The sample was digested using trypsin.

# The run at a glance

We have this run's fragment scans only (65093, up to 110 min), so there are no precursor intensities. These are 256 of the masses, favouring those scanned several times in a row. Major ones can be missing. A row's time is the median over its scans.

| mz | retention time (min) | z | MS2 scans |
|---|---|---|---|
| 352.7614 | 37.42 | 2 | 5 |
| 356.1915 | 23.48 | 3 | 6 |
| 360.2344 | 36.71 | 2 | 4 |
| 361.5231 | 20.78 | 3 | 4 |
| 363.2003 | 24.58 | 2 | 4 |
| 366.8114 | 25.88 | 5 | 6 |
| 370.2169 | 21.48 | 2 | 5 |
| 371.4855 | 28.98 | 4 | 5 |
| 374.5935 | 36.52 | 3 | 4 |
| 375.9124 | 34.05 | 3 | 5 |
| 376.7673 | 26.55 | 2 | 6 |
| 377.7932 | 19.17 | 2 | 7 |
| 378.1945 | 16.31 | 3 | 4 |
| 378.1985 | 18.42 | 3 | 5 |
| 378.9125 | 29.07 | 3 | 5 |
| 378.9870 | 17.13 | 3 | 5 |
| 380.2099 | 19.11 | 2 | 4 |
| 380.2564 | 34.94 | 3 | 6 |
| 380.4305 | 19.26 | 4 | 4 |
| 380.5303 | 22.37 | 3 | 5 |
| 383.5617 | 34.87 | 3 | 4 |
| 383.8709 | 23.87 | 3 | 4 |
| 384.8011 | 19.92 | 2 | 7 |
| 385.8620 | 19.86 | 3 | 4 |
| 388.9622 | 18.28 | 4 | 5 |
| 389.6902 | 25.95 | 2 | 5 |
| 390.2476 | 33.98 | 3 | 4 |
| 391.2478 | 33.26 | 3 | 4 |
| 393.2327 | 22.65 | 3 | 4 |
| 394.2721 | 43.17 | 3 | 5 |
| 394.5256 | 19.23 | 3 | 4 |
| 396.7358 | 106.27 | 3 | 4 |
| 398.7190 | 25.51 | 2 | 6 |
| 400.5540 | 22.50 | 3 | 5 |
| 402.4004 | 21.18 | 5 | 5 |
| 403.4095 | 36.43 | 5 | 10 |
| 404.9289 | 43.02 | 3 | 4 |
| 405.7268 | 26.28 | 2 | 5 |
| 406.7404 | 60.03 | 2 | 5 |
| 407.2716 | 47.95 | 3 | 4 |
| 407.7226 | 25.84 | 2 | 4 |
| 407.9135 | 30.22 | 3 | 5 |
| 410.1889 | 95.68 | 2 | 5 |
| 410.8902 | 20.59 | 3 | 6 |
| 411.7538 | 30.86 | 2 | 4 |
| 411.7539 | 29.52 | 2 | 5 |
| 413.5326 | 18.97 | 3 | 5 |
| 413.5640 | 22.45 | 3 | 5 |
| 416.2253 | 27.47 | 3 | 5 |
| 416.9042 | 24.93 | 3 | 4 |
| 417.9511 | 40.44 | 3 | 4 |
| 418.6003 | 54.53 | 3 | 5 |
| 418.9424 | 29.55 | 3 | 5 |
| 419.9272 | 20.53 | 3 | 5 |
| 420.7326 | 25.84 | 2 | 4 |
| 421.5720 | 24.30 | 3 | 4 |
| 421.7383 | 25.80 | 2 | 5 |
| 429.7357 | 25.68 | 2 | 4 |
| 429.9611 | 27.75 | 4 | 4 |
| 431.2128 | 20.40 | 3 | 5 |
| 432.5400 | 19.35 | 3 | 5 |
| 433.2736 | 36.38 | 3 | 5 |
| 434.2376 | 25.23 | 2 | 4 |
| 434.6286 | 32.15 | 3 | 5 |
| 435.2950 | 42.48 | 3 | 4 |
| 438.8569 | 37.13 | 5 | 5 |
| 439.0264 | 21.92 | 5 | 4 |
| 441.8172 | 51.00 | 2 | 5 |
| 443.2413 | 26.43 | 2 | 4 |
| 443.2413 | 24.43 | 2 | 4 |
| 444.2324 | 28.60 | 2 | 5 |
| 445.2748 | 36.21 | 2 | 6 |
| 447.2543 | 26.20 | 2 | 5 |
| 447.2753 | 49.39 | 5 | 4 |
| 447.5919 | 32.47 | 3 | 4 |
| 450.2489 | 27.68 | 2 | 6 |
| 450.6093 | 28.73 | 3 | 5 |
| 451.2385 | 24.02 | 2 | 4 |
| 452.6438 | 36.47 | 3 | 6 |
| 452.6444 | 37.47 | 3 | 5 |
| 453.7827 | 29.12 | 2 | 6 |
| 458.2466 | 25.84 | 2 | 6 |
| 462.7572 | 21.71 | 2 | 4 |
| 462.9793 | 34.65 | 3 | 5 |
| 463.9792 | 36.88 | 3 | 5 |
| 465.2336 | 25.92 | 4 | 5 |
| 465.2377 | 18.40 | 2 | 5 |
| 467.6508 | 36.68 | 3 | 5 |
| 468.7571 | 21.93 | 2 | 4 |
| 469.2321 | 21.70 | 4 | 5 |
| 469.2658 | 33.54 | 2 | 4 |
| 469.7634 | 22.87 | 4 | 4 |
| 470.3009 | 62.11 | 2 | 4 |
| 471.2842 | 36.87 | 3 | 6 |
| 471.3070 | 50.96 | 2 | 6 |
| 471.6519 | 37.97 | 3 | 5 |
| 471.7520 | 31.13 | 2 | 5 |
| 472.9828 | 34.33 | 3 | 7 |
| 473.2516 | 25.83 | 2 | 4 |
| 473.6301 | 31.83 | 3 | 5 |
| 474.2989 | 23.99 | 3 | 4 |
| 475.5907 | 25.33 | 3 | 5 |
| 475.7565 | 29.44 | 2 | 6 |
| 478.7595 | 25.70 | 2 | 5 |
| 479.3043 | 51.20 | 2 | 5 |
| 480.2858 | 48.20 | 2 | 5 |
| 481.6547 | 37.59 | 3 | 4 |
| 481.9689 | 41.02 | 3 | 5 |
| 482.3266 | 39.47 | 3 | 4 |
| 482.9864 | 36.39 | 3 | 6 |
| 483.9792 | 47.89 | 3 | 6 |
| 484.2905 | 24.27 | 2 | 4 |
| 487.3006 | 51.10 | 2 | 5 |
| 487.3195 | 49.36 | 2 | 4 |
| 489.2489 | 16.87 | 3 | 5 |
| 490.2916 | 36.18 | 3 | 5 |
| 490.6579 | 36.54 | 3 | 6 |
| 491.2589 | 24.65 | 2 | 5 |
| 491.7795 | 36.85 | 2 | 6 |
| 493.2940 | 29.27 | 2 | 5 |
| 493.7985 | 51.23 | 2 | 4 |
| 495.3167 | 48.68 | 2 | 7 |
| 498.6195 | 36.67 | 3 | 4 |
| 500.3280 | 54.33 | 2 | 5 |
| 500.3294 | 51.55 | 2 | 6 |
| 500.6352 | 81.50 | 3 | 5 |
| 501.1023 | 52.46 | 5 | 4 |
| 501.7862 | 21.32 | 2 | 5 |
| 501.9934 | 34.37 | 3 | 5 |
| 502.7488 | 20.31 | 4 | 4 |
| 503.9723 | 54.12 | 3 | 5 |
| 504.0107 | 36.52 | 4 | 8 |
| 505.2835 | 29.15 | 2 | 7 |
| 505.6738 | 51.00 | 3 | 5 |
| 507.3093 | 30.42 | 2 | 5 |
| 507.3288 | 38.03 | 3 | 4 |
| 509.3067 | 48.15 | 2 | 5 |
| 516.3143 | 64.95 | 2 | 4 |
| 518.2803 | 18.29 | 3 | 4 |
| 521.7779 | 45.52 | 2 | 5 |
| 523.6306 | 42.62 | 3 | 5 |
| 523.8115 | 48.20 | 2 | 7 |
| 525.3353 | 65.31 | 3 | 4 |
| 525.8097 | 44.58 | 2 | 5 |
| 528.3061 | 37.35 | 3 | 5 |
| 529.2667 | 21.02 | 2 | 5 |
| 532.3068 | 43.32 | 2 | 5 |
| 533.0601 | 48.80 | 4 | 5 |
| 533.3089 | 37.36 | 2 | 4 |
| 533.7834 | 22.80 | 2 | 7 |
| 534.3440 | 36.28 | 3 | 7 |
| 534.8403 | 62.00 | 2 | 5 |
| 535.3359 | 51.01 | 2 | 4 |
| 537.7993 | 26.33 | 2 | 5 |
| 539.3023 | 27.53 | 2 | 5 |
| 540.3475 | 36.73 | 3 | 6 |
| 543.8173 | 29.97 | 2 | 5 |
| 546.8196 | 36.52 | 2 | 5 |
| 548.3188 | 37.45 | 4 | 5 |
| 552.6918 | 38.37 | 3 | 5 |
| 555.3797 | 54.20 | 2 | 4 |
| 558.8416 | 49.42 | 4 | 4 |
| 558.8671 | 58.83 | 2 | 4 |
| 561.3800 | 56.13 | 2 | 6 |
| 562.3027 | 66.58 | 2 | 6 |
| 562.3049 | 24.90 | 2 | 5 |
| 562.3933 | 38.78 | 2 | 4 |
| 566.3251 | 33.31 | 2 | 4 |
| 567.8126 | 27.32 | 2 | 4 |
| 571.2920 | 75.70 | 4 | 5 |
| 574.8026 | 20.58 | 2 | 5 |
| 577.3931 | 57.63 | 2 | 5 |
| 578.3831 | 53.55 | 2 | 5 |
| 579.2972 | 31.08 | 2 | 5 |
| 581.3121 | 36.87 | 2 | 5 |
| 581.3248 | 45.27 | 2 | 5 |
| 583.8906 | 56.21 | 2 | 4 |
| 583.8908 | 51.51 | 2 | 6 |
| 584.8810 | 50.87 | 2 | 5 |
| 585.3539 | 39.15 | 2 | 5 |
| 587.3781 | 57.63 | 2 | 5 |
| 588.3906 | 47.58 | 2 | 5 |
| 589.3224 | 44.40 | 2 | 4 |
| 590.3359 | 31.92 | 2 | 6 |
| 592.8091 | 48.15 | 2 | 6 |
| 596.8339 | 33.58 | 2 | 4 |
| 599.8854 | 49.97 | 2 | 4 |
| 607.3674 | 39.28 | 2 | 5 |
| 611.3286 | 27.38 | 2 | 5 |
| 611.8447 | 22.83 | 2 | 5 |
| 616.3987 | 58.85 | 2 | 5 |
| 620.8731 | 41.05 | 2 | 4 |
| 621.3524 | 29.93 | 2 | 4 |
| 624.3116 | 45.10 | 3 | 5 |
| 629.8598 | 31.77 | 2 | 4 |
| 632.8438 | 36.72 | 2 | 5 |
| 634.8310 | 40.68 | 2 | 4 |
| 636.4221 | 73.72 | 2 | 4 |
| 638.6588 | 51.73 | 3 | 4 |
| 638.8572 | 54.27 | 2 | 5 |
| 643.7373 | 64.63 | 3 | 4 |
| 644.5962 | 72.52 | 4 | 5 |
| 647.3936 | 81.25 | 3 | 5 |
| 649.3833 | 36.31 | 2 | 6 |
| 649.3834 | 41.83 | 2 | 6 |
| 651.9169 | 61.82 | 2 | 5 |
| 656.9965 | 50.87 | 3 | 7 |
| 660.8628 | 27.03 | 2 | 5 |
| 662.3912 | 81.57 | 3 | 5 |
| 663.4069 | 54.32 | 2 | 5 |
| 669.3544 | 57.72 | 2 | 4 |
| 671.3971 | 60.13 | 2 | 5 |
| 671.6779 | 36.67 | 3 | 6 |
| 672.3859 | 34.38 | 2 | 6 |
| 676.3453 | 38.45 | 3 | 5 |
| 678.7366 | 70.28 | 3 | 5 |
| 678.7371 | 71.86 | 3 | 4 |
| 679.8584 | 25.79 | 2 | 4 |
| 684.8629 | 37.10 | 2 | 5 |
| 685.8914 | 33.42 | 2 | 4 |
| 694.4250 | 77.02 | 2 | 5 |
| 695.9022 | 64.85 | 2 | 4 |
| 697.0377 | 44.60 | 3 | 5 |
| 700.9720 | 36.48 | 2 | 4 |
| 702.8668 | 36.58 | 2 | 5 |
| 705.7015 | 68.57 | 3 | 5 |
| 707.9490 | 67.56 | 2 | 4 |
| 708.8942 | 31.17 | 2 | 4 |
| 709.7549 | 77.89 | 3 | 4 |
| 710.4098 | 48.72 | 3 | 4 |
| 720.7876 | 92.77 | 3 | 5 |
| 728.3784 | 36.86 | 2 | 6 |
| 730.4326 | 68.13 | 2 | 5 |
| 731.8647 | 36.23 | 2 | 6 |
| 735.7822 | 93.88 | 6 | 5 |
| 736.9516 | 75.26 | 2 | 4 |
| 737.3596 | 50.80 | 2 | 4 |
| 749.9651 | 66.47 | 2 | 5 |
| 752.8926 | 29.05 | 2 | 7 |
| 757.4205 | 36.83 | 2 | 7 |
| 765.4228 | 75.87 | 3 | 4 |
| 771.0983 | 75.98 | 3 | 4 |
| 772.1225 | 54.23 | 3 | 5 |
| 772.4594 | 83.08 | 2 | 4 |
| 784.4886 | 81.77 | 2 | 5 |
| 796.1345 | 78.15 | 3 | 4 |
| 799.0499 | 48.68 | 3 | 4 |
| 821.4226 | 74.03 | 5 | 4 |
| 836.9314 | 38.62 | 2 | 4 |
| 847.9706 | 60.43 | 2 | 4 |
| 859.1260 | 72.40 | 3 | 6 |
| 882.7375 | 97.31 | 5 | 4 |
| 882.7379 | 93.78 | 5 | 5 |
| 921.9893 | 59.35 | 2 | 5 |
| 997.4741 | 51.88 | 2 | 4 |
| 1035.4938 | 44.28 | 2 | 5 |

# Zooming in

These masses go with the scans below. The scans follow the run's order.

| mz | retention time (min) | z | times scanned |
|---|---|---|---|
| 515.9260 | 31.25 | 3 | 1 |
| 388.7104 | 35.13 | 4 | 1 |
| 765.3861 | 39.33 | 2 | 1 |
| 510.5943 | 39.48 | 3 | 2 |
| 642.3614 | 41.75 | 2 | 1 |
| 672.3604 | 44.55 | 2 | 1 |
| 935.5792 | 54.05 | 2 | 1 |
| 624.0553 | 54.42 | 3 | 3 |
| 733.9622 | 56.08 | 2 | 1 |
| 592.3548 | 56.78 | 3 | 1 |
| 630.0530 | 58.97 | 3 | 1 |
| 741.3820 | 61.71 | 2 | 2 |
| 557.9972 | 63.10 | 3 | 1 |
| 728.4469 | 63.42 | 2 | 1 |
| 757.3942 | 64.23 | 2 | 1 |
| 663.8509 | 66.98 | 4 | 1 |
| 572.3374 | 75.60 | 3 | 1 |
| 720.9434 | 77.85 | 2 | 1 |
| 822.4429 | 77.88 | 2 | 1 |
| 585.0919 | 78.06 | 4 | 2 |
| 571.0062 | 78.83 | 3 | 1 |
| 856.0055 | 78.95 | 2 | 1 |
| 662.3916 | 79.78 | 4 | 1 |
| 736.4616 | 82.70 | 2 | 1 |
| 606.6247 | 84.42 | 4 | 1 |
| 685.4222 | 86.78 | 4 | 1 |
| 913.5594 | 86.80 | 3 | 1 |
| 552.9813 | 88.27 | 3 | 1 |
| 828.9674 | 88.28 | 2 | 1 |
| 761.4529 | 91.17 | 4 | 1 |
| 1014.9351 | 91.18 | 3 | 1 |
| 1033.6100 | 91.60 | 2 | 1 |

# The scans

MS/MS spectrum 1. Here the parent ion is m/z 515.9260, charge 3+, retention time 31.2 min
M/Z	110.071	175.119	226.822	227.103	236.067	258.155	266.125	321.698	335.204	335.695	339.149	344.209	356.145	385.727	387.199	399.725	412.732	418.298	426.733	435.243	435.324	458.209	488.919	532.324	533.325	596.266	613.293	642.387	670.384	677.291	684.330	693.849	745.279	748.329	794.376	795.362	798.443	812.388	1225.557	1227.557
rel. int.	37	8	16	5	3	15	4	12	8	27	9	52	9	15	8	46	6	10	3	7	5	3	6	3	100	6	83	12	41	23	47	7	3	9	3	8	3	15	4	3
Putative peptide: (+304.21)-LDHQAPEEM(+15.99)R
ID confidence: 0.99
Ion assignments: 175.119 [y1]; 677.291 [y5]; 339.149 [y5++]; 748.329 [y6]; 418.298 [b1]; 533.325 [b2]; 670.384 [b3]; 335.695 [b3++]; 798.443 [b4]; 399.725 [b4++]; 435.243 [b5++]; 258.155 [y2-CH4SO]; 387.199 [y3-CH4SO]; 613.293 [y5-CH4SO]; 684.330 [y6-CH4SO]; 812.388 [y7-CH4SO]; 426.733 [b5-NH3++]; 642.387 [a3]; 227.103 [PE internal]; 266.125 [HQ internal]; 356.145 [PEE internal]; 110.071 [immonium H]

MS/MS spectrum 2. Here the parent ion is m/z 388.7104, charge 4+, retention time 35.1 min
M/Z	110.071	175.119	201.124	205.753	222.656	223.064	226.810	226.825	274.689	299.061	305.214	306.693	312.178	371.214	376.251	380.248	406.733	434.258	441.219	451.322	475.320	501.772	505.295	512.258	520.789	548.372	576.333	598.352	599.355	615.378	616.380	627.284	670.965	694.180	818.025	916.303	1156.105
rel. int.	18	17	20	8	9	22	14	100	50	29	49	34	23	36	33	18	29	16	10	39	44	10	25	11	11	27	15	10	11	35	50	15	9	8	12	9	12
Putative peptide: (+304.21)-AVHQ(+0.98)ALDAEHR
ID confidence: 0.99
Ion assignments: 175.119 [y1]; 312.178 [y2]; 441.219 [y3]; 512.258 [y4]; 627.284 [y5]; 376.251 [b1]; 475.320 [b2]; 306.693 [b3++]; 371.214 [b4++]; 406.733 [b5++]; 520.789 [b7++]; 110.071 [immonium H]; 305.214 [intact tag]

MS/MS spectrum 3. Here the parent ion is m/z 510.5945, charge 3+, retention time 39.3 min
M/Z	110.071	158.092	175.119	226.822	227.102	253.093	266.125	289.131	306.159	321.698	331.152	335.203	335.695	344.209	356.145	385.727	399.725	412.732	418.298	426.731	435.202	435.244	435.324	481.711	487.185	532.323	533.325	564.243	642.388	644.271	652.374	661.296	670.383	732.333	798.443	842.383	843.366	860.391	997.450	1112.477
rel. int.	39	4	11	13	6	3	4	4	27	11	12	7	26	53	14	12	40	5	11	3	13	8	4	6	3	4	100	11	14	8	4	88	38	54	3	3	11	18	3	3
Against scan 1, this peptide measures about 15.99 Da lighter. Shared peaks include that scan's b1, b2, b3, b3++, b4, b4++, b5++ and y1. Moved by the same mass, divided by the ion's charge: scan 1's y5 to 661.296, y5++ to 331.152, y6 to 732.333.
Putative peptide: (+304.21)-LDHQAPEEMR
ID confidence: 0.99
Ion assignments: 175.119 [y1]; 306.159 [y2]; 435.202 [y3]; 564.243 [y4]; 661.296 [y5]; 331.152 [y5++]; 732.333 [y6]; 860.391 [y7]; 997.450 [y8]; 1112.477 [y9]; 418.298 [b1]; 533.325 [b2]; 670.383 [b3]; 335.695 [b3++]; 798.443 [b4]; 399.725 [b4++]; 435.244 [b5++]; 158.092 [y1-NH3]; 289.131 [y2-NH3]; 644.271 [y5-NH3]; 842.383 [y7-H2O]; 843.366 [y7-NH3]; 652.374 [b3-H2O]; 426.731 [b5-NH3++]; 642.388 [a3]; 227.102 [PE internal]; 253.093 [DH internal]; 266.125 [HQ internal]; 356.145 [PEE internal]; 487.185 [PEEM internal]; 110.071 [immonium H]

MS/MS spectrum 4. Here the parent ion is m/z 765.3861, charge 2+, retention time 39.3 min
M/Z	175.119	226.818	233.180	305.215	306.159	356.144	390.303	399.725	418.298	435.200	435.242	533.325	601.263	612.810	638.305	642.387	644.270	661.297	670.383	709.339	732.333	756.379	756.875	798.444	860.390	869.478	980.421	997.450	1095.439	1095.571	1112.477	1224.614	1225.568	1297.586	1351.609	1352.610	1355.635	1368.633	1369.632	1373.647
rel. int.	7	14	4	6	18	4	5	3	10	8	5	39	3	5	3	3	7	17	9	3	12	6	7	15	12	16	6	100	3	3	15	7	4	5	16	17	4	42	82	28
The same neutral mass as scan 3, at another charge and at about the same time. The peaks in common include that scan's y1, y2, y3, y5, y6, y7, y8 and y9.
Putative peptide: (+304.21)-LDHQAPEEMR
ID confidence: 0.99
Ion assignments: 175.119 [y1]; 306.159 [y2]; 435.200 [y3]; 661.297 [y5]; 732.333 [y6]; 860.390 [y7]; 997.450 [y8]; 1112.477 [y9]; 418.298 [b1]; 533.325 [b2]; 670.383 [b3]; 798.444 [b4]; 869.478 [b5]; 435.242 [b5++]; 1095.571 [b7]; 1224.614 [b8]; 612.810 [b8++]; 644.270 [y5-NH3]; 980.421 [y8-NH3]; 390.303 [a1]; 642.387 [a3]; 756.379 [precursor-H2O++]; 756.875 [precursor-NH3++]; 356.144 [PEE internal]; 305.215 [intact tag]

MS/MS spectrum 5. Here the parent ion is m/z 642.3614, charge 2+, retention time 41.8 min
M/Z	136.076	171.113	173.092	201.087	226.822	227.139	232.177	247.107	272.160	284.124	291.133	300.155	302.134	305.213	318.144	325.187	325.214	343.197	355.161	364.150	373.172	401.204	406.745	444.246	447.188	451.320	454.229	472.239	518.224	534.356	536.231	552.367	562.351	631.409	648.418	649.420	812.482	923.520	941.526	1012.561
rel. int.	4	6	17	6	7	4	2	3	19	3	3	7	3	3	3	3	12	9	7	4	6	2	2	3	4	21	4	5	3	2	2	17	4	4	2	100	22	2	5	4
Putative peptide: TAVAEYPTK(+304.21)
ID confidence: 0.99
Ion assignments: 451.320 [y1]; 552.367 [y2]; 649.420 [y3]; 812.482 [y4]; 406.745 [y4++]; 941.526 [y5]; 1012.561 [y6]; 173.092 [b2]; 272.160 [b3]; 343.197 [b4]; 472.239 [b5]; 534.356 [y2-H2O]; 631.409 [y3-H2O]; 923.520 [y5-H2O]; 325.187 [b4-H2O]; 454.229 [b5-H2O]; 444.246 [a5]; 171.113 [AV internal]; 201.087 [AE internal]; 300.155 [VAE internal]; 364.150 [AEY internal]; 136.076 [immonium Y]; 305.213 [intact tag]

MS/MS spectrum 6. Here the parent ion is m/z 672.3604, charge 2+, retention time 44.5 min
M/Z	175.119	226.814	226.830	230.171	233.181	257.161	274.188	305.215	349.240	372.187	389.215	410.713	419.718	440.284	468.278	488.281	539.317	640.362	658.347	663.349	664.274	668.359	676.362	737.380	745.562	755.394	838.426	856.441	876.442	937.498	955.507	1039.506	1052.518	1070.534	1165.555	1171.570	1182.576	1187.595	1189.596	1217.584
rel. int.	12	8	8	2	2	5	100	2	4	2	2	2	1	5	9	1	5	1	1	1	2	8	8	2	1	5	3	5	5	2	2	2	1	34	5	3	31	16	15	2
Putative peptide: (+304.21)-YAESTVDVR
ID confidence: 0.99
Ion assignments: 175.119 [y1]; 274.188 [y2]; 389.215 [y3]; 488.281 [y4]; 676.362 [y6]; 876.442 [y8]; 468.278 [b1]; 539.317 [b2]; 668.359 [b3]; 755.394 [b4]; 856.441 [b5]; 955.507 [b6]; 1070.534 [b7]; 257.161 [y2-NH3]; 372.187 [y3-NH3]; 658.347 [y6-H2O]; 737.380 [b4-H2O]; 838.426 [b5-H2O]; 937.498 [b6-H2O]; 1052.518 [b7-H2O]; 440.284 [a1]; 640.362 [a3]; 663.349 [precursor-H2O++]; 305.215 [intact tag]

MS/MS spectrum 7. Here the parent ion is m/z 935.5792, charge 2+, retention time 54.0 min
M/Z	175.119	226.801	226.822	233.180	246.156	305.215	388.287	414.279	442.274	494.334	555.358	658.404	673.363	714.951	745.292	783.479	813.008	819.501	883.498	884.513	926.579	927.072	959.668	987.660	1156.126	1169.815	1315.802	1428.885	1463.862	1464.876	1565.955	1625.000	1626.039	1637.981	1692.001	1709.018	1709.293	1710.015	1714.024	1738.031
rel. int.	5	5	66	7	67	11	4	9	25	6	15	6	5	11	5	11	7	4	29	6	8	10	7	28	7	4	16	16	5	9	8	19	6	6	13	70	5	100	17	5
Putative peptide: (+304.21)-HLK(+304.21)PIALAGDAR
ID confidence: 0.99
Ion assignments: 175.119 [y1]; 246.156 [y2]; 673.363 [y7]; 883.498 [y9]; 1315.802 [y10]; 658.404 [y10++]; 1428.885 [y11]; 714.951 [y11++]; 442.274 [b1]; 555.358 [b2]; 987.660 [b3]; 1625.000 [b10]; 813.008 [b10++]; 414.279 [a1]; 959.668 [a3]; 926.579 [precursor-H2O++]; 927.072 [precursor-NH3++]; 305.215 [intact tag]

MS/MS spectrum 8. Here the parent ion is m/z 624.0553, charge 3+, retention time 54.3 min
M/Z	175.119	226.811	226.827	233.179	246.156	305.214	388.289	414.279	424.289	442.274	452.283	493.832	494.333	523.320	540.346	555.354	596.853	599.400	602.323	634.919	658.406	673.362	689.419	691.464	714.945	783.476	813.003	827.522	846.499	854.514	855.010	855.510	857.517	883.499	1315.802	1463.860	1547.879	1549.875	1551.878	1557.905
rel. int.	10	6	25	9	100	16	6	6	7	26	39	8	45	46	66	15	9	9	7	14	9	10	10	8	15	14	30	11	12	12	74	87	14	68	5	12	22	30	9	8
The same neutral mass as scan 7, in a different charge state and at about the same time. Recurring here: that scan's b10++, y1, y2, y7, y9, y10, y10++ and y11++.
Putative peptide: (+304.21)-HLK(+304.21)PIALAGDAR
ID confidence: 0.99
Ion assignments: 175.119 [y1]; 246.156 [y2]; 602.323 [y6]; 673.362 [y7]; 883.499 [y9]; 1315.802 [y10]; 658.406 [y10++]; 714.945 [y11++]; 442.274 [b1]; 555.354 [b2]; 494.333 [b3++]; 599.400 [b5++]; 634.919 [b6++]; 691.464 [b7++]; 813.003 [b10++]; 414.279 [a1]; 523.320 [PIALAG internal]; 305.214 [intact tag]

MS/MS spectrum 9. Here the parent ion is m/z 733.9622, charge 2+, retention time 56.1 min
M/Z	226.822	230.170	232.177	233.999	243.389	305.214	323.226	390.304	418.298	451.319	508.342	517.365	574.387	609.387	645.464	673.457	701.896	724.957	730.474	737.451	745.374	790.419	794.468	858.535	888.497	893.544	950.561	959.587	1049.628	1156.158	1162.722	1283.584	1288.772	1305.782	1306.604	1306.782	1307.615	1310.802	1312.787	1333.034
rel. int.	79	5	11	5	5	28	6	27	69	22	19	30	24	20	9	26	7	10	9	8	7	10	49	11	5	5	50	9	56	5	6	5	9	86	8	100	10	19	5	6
Putative peptide: (+304.21)-IVGVGQTGK(+304.21)
ID confidence: 0.99
Ion assignments: 451.319 [y1]; 508.342 [y2]; 609.387 [y3]; 737.451 [y4]; 794.468 [y5]; 893.544 [y6]; 950.561 [y7]; 1049.628 [y8]; 418.298 [b1]; 517.365 [b2]; 574.387 [b3]; 673.457 [b4]; 730.474 [b5]; 858.535 [b6]; 959.587 [b7]; 390.304 [a1]; 645.464 [a4]; 724.957 [precursor-H2O++]; 305.214 [intact tag]

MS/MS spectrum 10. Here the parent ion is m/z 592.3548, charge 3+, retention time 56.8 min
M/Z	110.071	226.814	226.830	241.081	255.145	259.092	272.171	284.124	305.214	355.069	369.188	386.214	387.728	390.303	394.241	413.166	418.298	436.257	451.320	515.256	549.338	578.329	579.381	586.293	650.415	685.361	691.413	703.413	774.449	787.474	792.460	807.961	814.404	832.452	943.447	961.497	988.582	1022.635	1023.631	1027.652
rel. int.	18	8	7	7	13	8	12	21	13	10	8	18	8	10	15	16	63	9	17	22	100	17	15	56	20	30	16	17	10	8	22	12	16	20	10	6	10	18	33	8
Putative peptide: (+304.21)-MAALTPVHAQK(+304.21)
ID confidence: 0.99
Ion assignments: 451.320 [y1]; 579.381 [y2]; 650.415 [y3]; 787.474 [y4]; 394.241 [y4++]; 436.257 [b1]; 578.329 [b3]; 691.413 [b4]; 792.460 [b5]; 988.582 [b7]; 774.449 [b5-H2O]; 110.071 [immonium H]; 305.214 [intact tag]
Probably co-isolated: (+304.21)-LMPGEEEVAENPR [z=3] - 272.171 [y2]; 386.214 [y3]; 515.256 [y4]; 549.338 [b2]; 586.293 [y5]; 685.361 [y6]; 703.413 [b4]; 814.404 [y7]; 832.452 [b5]; 943.447 [y8]; 961.497 [b6]

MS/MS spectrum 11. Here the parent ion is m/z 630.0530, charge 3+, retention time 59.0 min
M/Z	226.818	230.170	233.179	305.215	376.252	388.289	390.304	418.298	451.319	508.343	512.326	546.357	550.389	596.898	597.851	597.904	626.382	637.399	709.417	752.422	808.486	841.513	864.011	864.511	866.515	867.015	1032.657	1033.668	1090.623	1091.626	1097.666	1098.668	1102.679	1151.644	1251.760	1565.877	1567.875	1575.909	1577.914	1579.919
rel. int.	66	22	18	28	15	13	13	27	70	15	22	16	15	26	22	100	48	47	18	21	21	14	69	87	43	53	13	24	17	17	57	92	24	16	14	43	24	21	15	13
Putative peptide: (+304.21)-K(+304.21)GQTLDWK(+304.21)
ID confidence: 0.99
Ion assignments: 451.319 [y1]; 637.399 [y2]; 752.422 [y3]; 1151.644 [y7]; 512.326 [b4++]; 1251.760 [b6]; 626.382 [b6++]; 305.215 [intact tag]

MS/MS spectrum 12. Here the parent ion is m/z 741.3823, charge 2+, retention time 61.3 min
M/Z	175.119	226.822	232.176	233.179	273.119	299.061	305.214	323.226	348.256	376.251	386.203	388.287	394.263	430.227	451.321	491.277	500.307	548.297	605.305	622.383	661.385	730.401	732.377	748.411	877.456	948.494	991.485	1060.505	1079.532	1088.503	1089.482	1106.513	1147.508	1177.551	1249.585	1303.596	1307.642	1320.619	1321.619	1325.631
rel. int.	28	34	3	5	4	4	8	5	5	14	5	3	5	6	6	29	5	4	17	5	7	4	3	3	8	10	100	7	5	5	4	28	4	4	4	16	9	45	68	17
Putative peptide: (+304.21)-AN(+0.98)GLSEAMLDR
ID confidence: 0.99
Ion assignments: 175.119 [y1]; 605.305 [y5]; 991.485 [y9]; 1106.513 [y10]; 376.251 [b1]; 491.277 [b2]; 548.297 [b3]; 661.385 [b4]; 748.411 [b5]; 877.456 [b6]; 948.494 [b7]; 1079.532 [b8]; 1307.642 [b10]; 273.119 [y2-NH3]; 386.203 [y3-NH3]; 1088.503 [y10-H2O]; 1089.482 [y10-NH3]; 730.401 [b5-H2O]; 348.256 [a1]; 732.377 [precursor-H2O++]; 305.214 [intact tag]

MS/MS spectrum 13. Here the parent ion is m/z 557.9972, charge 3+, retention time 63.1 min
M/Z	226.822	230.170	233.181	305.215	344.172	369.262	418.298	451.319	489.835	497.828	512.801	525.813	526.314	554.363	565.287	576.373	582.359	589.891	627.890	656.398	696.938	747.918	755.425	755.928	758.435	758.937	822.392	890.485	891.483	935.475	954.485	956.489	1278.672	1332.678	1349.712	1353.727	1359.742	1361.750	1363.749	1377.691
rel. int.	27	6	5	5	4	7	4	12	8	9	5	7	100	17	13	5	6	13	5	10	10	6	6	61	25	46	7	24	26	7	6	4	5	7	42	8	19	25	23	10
Putative peptide: (+304.21)-K(+304.21)IQEFGWR
ID confidence: 0.70
Other candidates: (+304.21)-K(+304.21)LQEFGWR (confidence 0.20)
Ion assignments (best match): 565.287 [y4]; 822.392 [y6]; 935.475 [y7]; 369.262 [b1++]; 489.835 [b3++]; 627.890 [b5++]; 656.398 [b6++]; 344.172 [y2-NH3]; 305.215 [intact tag]

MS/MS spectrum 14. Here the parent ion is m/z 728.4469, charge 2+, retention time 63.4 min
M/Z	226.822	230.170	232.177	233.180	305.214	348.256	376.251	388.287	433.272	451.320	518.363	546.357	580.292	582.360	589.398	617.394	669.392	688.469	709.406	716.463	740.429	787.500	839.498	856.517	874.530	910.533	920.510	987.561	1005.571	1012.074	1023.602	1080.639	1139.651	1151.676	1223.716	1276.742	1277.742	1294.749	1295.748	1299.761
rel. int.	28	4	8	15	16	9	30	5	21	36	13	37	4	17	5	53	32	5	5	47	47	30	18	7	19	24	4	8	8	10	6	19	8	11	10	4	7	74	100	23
Putative peptide: (+304.21)-AGLAVASMK(+304.21)
ID confidence: 0.99
Ion assignments: 451.320 [y1]; 582.360 [y2]; 669.392 [y3]; 740.429 [y4]; 839.498 [y5]; 910.533 [y6]; 1080.639 [y8]; 376.251 [b1]; 433.272 [b2]; 546.357 [b3]; 617.394 [b4]; 716.463 [b5]; 787.500 [b6]; 874.530 [b7]; 1005.571 [b8]; 856.517 [b7-H2O]; 987.561 [b8-H2O]; 348.256 [a1]; 518.363 [a3]; 589.398 [a4]; 688.469 [a5]; 305.214 [intact tag]

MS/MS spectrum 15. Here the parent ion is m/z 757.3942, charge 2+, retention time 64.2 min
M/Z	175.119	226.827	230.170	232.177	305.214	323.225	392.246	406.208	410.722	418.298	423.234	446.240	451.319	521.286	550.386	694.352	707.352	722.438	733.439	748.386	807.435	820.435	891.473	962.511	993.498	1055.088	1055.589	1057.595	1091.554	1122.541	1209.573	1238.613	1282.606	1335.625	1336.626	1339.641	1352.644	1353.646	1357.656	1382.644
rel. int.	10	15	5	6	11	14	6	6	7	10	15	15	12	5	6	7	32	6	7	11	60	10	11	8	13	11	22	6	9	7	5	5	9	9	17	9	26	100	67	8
Putative peptide: (+304.21)-SEADIAAEFTR
ID confidence: 0.99
Ion assignments: 175.119 [y1]; 423.234 [y3]; 694.352 [y6]; 807.435 [y7]; 993.498 [y9]; 1122.541 [y10]; 392.246 [b1]; 521.286 [b2]; 707.352 [b4]; 820.435 [b5]; 891.473 [b6]; 962.511 [b7]; 1091.554 [b8]; 1238.613 [b9]; 406.208 [y3-NH3]; 748.386 [precursor-H2O++]; 305.214 [intact tag]

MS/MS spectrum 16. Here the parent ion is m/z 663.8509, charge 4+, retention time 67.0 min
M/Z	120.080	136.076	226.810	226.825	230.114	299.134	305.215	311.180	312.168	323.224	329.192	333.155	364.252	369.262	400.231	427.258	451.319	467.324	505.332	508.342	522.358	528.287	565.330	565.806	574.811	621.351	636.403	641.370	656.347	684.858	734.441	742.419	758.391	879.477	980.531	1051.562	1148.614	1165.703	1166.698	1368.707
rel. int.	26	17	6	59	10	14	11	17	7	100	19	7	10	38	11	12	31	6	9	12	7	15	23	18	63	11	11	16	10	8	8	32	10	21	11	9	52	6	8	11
Putative peptide: (+304.21)-TQSLFANAFGYPATHTIQAPGR
ID confidence: 0.99
Ion assignments: 329.192 [y3]; 400.231 [y4]; 528.287 [y5]; 641.370 [y6]; 742.419 [y7]; 879.477 [y8]; 980.531 [y9]; 1051.562 [y10]; 1148.614 [y11]; 574.811 [y11++]; 656.347 [y12++]; 1368.707 [y13]; 684.858 [y13++]; 758.391 [y14++]; 621.351 [b3]; 734.441 [b4]; 311.180 [y3-H2O]; 312.168 [y3-NH3]; 565.806 [y11-H2O++]; 333.155 [FAN internal]; 120.080 [immonium F]; 136.076 [immonium Y]; 305.215 [intact tag]

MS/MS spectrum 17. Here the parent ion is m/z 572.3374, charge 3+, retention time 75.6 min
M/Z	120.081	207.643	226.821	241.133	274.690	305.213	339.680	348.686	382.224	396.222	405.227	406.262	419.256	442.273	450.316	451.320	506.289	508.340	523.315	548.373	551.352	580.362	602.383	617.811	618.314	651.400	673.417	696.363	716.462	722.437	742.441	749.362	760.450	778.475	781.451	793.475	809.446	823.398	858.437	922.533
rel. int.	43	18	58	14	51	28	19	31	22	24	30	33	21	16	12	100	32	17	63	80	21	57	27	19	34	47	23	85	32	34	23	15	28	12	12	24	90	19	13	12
Putative peptide: (+304.21)-NSW(+3.99)LLAAAEK(+304.21)
ID confidence: 0.90
Ion assignments: 451.320 [y1]; 580.362 [y2]; 651.400 [y3]; 722.437 [y4]; 793.475 [y5]; 419.256 [b1]; 506.289 [b2]; 696.363 [b3]; 809.446 [b4]; 922.533 [b5]; 781.451 [a4]; 305.213 [intact tag]

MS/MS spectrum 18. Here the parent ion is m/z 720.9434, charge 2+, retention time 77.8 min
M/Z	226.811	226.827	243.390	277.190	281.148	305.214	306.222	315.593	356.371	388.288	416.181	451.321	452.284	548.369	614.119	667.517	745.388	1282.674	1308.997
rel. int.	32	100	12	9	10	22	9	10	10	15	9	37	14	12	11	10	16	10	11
Putative peptide: unknown

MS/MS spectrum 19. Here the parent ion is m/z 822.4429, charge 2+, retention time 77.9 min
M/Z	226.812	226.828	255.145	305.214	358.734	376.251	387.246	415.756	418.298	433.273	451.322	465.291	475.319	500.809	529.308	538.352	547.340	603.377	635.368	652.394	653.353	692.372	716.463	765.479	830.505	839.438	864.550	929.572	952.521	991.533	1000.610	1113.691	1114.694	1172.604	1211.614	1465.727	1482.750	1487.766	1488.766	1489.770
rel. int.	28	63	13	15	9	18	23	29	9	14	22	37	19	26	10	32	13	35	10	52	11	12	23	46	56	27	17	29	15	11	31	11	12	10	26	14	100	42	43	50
Putative peptide: (+304.21)-QGYWIYGLSPR
ID confidence: 0.90
Ion assignments: 529.308 [y5]; 692.372 [y6]; 991.533 [y8]; 1211.614 [y10]; 433.273 [b1]; 653.353 [b3]; 839.438 [b4]; 952.521 [b5]; 1172.604 [b7]; 255.145 [y2-NH3]; 305.214 [intact tag]

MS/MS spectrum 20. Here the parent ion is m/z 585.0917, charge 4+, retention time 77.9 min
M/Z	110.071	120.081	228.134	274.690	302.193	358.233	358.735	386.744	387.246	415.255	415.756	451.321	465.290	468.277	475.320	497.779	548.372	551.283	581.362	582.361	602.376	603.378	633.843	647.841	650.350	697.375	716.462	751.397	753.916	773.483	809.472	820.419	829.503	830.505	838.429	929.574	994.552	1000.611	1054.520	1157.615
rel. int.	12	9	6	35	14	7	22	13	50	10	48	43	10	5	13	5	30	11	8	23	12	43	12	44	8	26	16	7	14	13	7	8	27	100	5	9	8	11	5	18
Putative peptide: (+304.21)-YLLDQGYHVIPVSPK(+304.21)
ID confidence: 0.99
Ion assignments: 451.321 [y1]; 548.372 [y2]; 274.690 [y2++]; 468.277 [b1]; 581.362 [b2]; 809.472 [b4]; 994.552 [b6]; 1157.615 [b7]; 647.841 [b8++]; 697.375 [b9++]; 753.916 [b10++]; 716.462 [y4-H2O]; 358.735 [y4-H2O++]; 582.361 [y8-NH3++]; 110.071 [immonium H]

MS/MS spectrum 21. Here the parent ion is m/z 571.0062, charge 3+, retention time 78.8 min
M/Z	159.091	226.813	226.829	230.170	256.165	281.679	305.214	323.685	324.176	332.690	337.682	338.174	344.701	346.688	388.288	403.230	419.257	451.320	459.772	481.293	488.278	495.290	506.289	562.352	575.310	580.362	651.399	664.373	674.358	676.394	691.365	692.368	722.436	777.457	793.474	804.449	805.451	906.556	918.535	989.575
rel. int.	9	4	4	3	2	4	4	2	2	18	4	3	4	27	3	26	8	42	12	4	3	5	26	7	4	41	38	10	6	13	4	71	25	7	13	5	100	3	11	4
Compared with scan 17, the neutral mass is about 3.99 Da lighter. Shared peaks include scan 17's b1, b2, y1, y2, y3, y4 and y5. Shifted by that mass: scan 17's b3 to 692.368, b4 to 805.451, b5 to 918.535.
Putative peptide: (+304.21)-NSWLLAAAEK(+304.21)
ID confidence: 0.99
Ion assignments: 451.320 [y1]; 580.362 [y2]; 651.399 [y3]; 722.436 [y4]; 793.474 [y5]; 906.556 [y6]; 419.257 [b1]; 506.289 [b2]; 692.368 [b3]; 805.451 [b4]; 918.535 [b5]; 989.575 [b6]; 562.352 [y2-H2O]; 281.679 [y2-H2O++]; 488.278 [b2-H2O]; 674.358 [b3-H2O]; 664.373 [a3]; 777.457 [a4]; 256.165 [LAA internal]; 159.091 [immonium W]; 305.214 [intact tag]

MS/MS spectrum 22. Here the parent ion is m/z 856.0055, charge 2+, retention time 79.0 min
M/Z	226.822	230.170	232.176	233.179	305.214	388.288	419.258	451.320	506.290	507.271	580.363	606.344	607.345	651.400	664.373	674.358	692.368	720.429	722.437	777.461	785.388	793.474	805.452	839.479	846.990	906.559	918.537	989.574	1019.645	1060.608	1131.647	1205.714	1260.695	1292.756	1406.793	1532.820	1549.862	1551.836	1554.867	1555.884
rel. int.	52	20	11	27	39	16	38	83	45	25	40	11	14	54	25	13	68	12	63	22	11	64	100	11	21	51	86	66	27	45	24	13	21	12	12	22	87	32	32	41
Same neutral mass as scan 21, in a different charge state and at about the same time. Recurring here: scan 21's b5, b6, y1, y2, y3, y4, y5 and y6.
Putative peptide: (+304.21)-NSWLLAAAEK(+304.21)
ID confidence: 0.99
Ion assignments: 451.320 [y1]; 580.363 [y2]; 651.400 [y3]; 722.437 [y4]; 793.474 [y5]; 906.559 [y6]; 1019.645 [y7]; 1205.714 [y8]; 1292.756 [y9]; 419.258 [b1]; 506.290 [b2]; 692.368 [b3]; 805.452 [b4]; 918.537 [b5]; 989.574 [b6]; 1060.608 [b7]; 1131.647 [b8]; 1260.695 [b9]; 674.358 [b3-H2O]; 664.373 [a3]; 777.461 [a4]; 305.214 [intact tag]

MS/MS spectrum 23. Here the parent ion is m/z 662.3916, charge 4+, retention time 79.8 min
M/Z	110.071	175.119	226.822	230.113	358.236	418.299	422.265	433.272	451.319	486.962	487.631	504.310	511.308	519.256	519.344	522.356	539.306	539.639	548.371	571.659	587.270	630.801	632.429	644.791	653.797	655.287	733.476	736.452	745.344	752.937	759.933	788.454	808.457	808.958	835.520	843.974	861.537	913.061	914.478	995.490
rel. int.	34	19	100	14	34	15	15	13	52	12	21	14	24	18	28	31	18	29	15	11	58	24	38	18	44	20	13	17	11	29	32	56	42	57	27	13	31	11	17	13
Putative peptide: unknown

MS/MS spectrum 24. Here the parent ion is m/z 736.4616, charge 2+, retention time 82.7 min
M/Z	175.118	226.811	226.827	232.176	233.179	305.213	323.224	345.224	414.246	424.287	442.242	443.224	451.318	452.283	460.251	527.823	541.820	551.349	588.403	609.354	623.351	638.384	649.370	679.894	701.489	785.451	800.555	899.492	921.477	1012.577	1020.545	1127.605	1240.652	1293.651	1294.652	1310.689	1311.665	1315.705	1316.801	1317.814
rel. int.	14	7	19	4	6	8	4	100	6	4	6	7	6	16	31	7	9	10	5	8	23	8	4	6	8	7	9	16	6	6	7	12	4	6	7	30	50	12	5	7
Putative peptide: (+304.21)-GILLVPSEALR
ID confidence: 0.90
Ion assignments: 175.118 [y1]; 588.403 [b3]; 701.489 [b4]; 800.555 [b5]; 305.213 [intact tag]

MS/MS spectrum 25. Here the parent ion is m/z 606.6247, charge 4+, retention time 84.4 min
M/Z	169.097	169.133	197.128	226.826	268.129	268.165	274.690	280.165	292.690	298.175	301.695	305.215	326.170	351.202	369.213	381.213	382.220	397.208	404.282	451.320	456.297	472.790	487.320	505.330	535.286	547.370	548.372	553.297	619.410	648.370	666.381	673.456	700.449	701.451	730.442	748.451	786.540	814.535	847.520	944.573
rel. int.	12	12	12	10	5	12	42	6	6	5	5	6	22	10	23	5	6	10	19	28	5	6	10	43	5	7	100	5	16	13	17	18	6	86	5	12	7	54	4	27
Putative peptide: (+304.21)-VTPVIPAVTPSIPVEAPK(+304.21)
ID confidence: 0.99
Ion assignments: 451.320 [y1]; 548.372 [y2]; 274.690 [y2++]; 619.410 [y3]; 748.451 [y4]; 847.520 [y5]; 944.573 [y6]; 472.790 [y6++]; 404.282 [b1]; 505.330 [b2]; 701.451 [b4]; 814.535 [b5]; 301.695 [y3-NH3++]; 730.442 [y4-H2O]; 487.320 [b2-H2O]; 673.456 [a4]; 786.540 [a5]; 169.097 [PA internal]; 169.133 [PV-CO internal]; 197.128 [PV internal]; 268.165 [PAV internal]; 280.165 [TPV-H2O internal]; 298.175 [TPV internal]; 326.170 [PVE internal]; 369.213 [PAVT internal]; 397.208 [PVEA internal]; 553.297 [PAVTPS internal]; 305.215 [intact tag]

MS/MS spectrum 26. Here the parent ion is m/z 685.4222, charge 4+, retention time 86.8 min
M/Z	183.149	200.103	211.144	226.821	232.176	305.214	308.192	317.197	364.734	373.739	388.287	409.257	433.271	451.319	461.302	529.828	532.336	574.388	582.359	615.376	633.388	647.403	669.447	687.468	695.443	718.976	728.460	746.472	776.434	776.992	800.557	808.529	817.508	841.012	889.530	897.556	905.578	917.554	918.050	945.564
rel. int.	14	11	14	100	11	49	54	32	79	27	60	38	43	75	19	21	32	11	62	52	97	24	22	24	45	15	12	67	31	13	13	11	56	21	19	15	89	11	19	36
Putative peptide: (+304.21)-QVTIAQLEDVK(+304.21)PLLMK(+304.21)
ID confidence: 0.99
Ion assignments: 451.319 [y1]; 582.359 [y2]; 695.443 [y3]; 808.529 [y4]; 905.578 [y5]; 669.447 [y6++]; 718.976 [y7++]; 841.012 [y9++]; 897.556 [y10++]; 433.271 [b1]; 532.336 [b2]; 633.388 [b3]; 746.472 [b4]; 817.508 [b5]; 945.564 [b6]; 917.554 [b11++]; 615.376 [b3-H2O]; 728.460 [b4-H2O]; 183.149 [PL-CO internal]; 200.103 [AQ internal]; 211.144 [PL internal]; 647.403 [DVK(+304.21) internal]; 305.214 [intact tag]; 918.050 [b11++ isotope]

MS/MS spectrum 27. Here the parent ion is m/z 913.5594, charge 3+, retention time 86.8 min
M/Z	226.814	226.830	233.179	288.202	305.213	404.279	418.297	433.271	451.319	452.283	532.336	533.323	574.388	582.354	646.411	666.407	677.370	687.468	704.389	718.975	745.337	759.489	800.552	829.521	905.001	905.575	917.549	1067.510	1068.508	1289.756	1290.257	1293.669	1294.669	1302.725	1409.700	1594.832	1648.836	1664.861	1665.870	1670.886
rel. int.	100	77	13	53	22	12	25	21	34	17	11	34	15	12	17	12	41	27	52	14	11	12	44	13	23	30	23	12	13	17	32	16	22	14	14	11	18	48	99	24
Same neutral mass as scan 26, in a different charge state and at about the same time. Recurring here: scan 26's b1, b2, b11++, y1, y2, y5 and y7++.
Putative peptide: (+304.21)-QVTIAQLEDVK(+304.21)PLLMK(+304.21)
ID confidence: 0.90
Ion assignments: 451.319 [y1]; 582.354 [y2]; 905.575 [y5]; 718.975 [y7++]; 433.271 [b1]; 532.336 [b2]; 1302.725 [b9]; 917.549 [b11++]; 305.213 [intact tag]

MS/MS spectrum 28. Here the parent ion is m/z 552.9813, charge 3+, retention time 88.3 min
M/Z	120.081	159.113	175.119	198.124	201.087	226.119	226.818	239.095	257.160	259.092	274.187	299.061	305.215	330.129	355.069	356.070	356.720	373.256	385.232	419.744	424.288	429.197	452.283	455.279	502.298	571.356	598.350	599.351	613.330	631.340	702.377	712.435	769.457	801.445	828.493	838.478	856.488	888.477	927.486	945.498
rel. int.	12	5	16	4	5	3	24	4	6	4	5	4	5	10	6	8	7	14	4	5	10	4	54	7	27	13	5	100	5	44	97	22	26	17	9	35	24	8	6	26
Putative peptide: (+304.21)-FFLGSVAEEVVR
ID confidence: 0.99
Ion assignments: 175.119 [y1]; 274.187 [y2]; 373.256 [y3]; 502.298 [y4]; 631.340 [y5]; 702.377 [y6]; 801.445 [y7]; 888.477 [y8]; 945.498 [y9]; 452.283 [b1]; 599.351 [b2]; 712.435 [b3]; 769.457 [b4]; 856.488 [b5]; 257.160 [y2-NH3]; 613.330 [y5-H2O]; 927.486 [y9-H2O]; 838.478 [b5-H2O]; 424.288 [a1]; 571.356 [a2]; 828.493 [a5]; 201.087 [AE internal]; 259.092 [EE internal]; 330.129 [AEE internal]; 429.197 [VAEE internal]; 120.081 [immonium F]; 305.215 [intact tag]

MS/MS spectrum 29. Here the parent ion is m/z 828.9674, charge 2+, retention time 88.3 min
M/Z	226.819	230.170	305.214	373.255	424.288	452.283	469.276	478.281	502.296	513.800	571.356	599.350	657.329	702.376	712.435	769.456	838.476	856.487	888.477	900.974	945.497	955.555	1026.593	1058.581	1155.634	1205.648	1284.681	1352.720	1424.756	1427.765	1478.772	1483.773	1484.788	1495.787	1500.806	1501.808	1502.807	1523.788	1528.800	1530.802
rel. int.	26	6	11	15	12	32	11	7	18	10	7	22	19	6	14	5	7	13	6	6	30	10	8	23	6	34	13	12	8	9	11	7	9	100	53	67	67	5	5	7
The same neutral mass as scan 28, in a different charge state and at about the same time. The peaks in common include that scan's b3, b4, b5, y3, y4, y6, y8 and y9.
Putative peptide: (+304.21)-FFLGSVAEEVVR
ID confidence: 0.99
Ion assignments: 373.255 [y3]; 502.296 [y4]; 702.376 [y6]; 888.477 [y8]; 945.497 [y9]; 1058.581 [y10]; 1205.648 [y11]; 452.283 [b1]; 599.350 [b2]; 712.435 [b3]; 769.456 [b4]; 856.487 [b5]; 955.555 [b6]; 1026.593 [b7]; 1155.634 [b8]; 1284.681 [b9]; 838.476 [b5-H2O]; 424.288 [a1]; 571.356 [a2]; 305.214 [intact tag]

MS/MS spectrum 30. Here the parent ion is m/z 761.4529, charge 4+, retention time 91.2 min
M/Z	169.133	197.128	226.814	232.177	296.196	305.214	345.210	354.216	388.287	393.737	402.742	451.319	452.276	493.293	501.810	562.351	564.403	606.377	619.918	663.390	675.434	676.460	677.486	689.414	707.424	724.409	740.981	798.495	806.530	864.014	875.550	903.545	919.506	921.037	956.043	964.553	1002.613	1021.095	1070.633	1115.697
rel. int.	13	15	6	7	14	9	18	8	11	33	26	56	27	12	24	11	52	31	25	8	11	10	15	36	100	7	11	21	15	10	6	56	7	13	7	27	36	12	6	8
Putative peptide: (+304.21)-STLTPVVISNMDEIK(+304.21)ELIK(+304.21)
ID confidence: 0.99
Ion assignments: 451.319 [y1]; 564.403 [y2]; 677.486 [y3]; 806.530 [y4]; 619.918 [y5++]; 676.460 [y6++]; 740.981 [y7++]; 798.495 [y8++]; 864.014 [y9++]; 921.037 [y10++]; 964.553 [y11++]; 1021.095 [y12++]; 1070.633 [y13++]; 493.293 [b2]; 606.377 [b3]; 707.424 [b4]; 903.545 [b6]; 1002.613 [b7]; 1115.697 [b8]; 956.043 [y11-NH3++]; 689.414 [b4-H2O]; 875.550 [a6]; 169.133 [PV-CO internal]; 197.128 [PV internal]; 296.196 [PVV internal]; 562.351 [K(+304.21)E internal]; 675.434 [EIK(+304.21) internal]; 305.214 [intact tag]

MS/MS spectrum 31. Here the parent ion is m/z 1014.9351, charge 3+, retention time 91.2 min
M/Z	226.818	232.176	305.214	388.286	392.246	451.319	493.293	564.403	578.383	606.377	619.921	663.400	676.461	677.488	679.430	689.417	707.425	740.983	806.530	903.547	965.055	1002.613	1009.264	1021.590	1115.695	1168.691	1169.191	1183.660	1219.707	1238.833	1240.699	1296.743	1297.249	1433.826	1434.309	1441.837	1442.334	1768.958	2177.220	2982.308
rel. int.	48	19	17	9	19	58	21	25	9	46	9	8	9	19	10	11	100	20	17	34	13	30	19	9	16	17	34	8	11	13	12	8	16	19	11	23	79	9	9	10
Same neutral mass as scan 30, in a different charge state and at about the same time. Recurring here: scan 30's b8, y1, y2, y3, y4, y5++, y6++ and y7++.
Putative peptide: (+304.21)-STLTPVVISNMDEIK(+304.21)ELIK(+304.21)
ID confidence: 0.99
Ion assignments: 451.319 [y1]; 564.403 [y2]; 677.488 [y3]; 806.530 [y4]; 1238.833 [y5]; 619.921 [y5++]; 676.461 [y6++]; 740.983 [y7++]; 1168.691 [y15++]; 392.246 [b1]; 493.293 [b2]; 606.377 [b3]; 707.425 [b4]; 903.547 [b6]; 1002.613 [b7]; 1115.695 [b8]; 1183.660 [b16++]; 1296.743 [b18++]; 689.417 [b4-H2O]; 578.383 [a3]; 679.430 [a4]; 1009.264 [precursor-NH3+++]; 305.214 [intact tag]; 1169.191 [y15++ isotope]; 1297.249 [b18++ isotope]

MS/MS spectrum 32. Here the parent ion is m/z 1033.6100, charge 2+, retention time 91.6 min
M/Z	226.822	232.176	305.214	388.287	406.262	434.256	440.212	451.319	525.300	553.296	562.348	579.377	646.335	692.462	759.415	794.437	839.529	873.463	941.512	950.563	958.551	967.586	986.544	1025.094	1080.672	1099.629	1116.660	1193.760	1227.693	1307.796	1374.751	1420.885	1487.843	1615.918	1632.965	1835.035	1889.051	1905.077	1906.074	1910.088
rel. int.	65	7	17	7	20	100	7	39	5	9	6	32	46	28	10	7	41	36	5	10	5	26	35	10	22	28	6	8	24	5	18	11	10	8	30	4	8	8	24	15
Putative peptide: (+304.21)-EPDLNLLQFLQK(+304.21)
ID confidence: 0.99
Ion assignments: 451.319 [y1]; 579.377 [y2]; 692.462 [y3]; 839.529 [y4]; 967.586 [y5]; 1080.672 [y6]; 1193.760 [y7]; 1307.796 [y8]; 1420.885 [y9]; 1632.965 [y11]; 434.256 [b1]; 646.335 [b3]; 759.415 [b4]; 873.463 [b5]; 986.544 [b6]; 1099.629 [b7]; 1227.693 [b8]; 1374.751 [b9]; 1487.843 [b10]; 562.348 [y2-NH3]; 950.563 [y5-NH3]; 406.262 [a1]; 958.551 [a6]; 1025.094 [precursor-NH3++]; 440.212 [PDLN internal]; 553.296 [PDLNL internal]; 305.214 [intact tag]

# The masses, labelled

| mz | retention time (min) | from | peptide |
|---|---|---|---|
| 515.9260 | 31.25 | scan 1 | (+304.21)-LDHQAPEEM(+15.99)R |
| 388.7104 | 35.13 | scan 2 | (+304.21)-AVHQ(+0.98)ALDAEHR |
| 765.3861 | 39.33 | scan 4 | (+304.21)-LDHQAPEEMR |
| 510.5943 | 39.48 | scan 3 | (+304.21)-LDHQAPEEMR |
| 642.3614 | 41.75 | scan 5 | TAVAEYPTK(+304.21) |
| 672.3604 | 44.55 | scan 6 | (+304.21)-YAESTVDVR |
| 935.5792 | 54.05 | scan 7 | (+304.21)-HLK(+304.21)PIALAGDAR |
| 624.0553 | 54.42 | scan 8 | (+304.21)-HLK(+304.21)PIALAGDAR |
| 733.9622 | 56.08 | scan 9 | (+304.21)-IVGVGQTGK(+304.21) |
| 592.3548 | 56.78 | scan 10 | (+304.21)-MAALTPVHAQK(+304.21) |
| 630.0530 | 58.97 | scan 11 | (+304.21)-K(+304.21)GQTLDWK(+304.21) |
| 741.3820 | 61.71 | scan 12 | (+304.21)-AN(+0.98)GLSEAMLDR |
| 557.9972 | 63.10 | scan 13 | (+304.21)-K(+304.21)IQEFGWR (I or L uncertain) |
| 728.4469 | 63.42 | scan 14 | (+304.21)-AGLAVASMK(+304.21) |
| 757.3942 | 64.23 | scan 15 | (+304.21)-SEADIAAEFTR |
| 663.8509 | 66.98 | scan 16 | (+304.21)-TQSLFANAFGYPATHTIQAPGR |
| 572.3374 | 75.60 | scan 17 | (+304.21)-NSW(+3.99)LLAAAEK(+304.21) |
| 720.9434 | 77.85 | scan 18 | not assigned |
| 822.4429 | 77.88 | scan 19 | (+304.21)-QGYWIYGLSPR |
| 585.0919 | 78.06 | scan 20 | (+304.21)-YLLDQGYHVIPVSPK(+304.21) |
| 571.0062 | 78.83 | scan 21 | (+304.21)-NSWLLAAAEK(+304.21) |
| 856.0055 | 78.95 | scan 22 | (+304.21)-NSWLLAAAEK(+304.21) |
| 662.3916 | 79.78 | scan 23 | not assigned |
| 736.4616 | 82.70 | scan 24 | (+304.21)-GILLVPSEALR |
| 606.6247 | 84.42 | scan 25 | (+304.21)-VTPVIPAVTPSIPVEAPK(+304.21) |
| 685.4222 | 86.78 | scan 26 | (+304.21)-QVTIAQLEDVK(+304.21)PLLMK(+304.21) |
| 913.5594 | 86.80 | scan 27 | (+304.21)-QVTIAQLEDVK(+304.21)PLLMK(+304.21) |
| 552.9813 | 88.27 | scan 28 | (+304.21)-FFLGSVAEEVVR |
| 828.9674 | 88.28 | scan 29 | (+304.21)-FFLGSVAEEVVR |
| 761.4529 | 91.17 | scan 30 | (+304.21)-STLTPVVISNMDEIK(+304.21)ELIK(+304.21) |
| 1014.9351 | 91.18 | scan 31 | (+304.21)-STLTPVVISNMDEIK(+304.21)ELIK(+304.21) |
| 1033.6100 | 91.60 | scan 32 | (+304.21)-EPDLNLLQFLQK(+304.21) |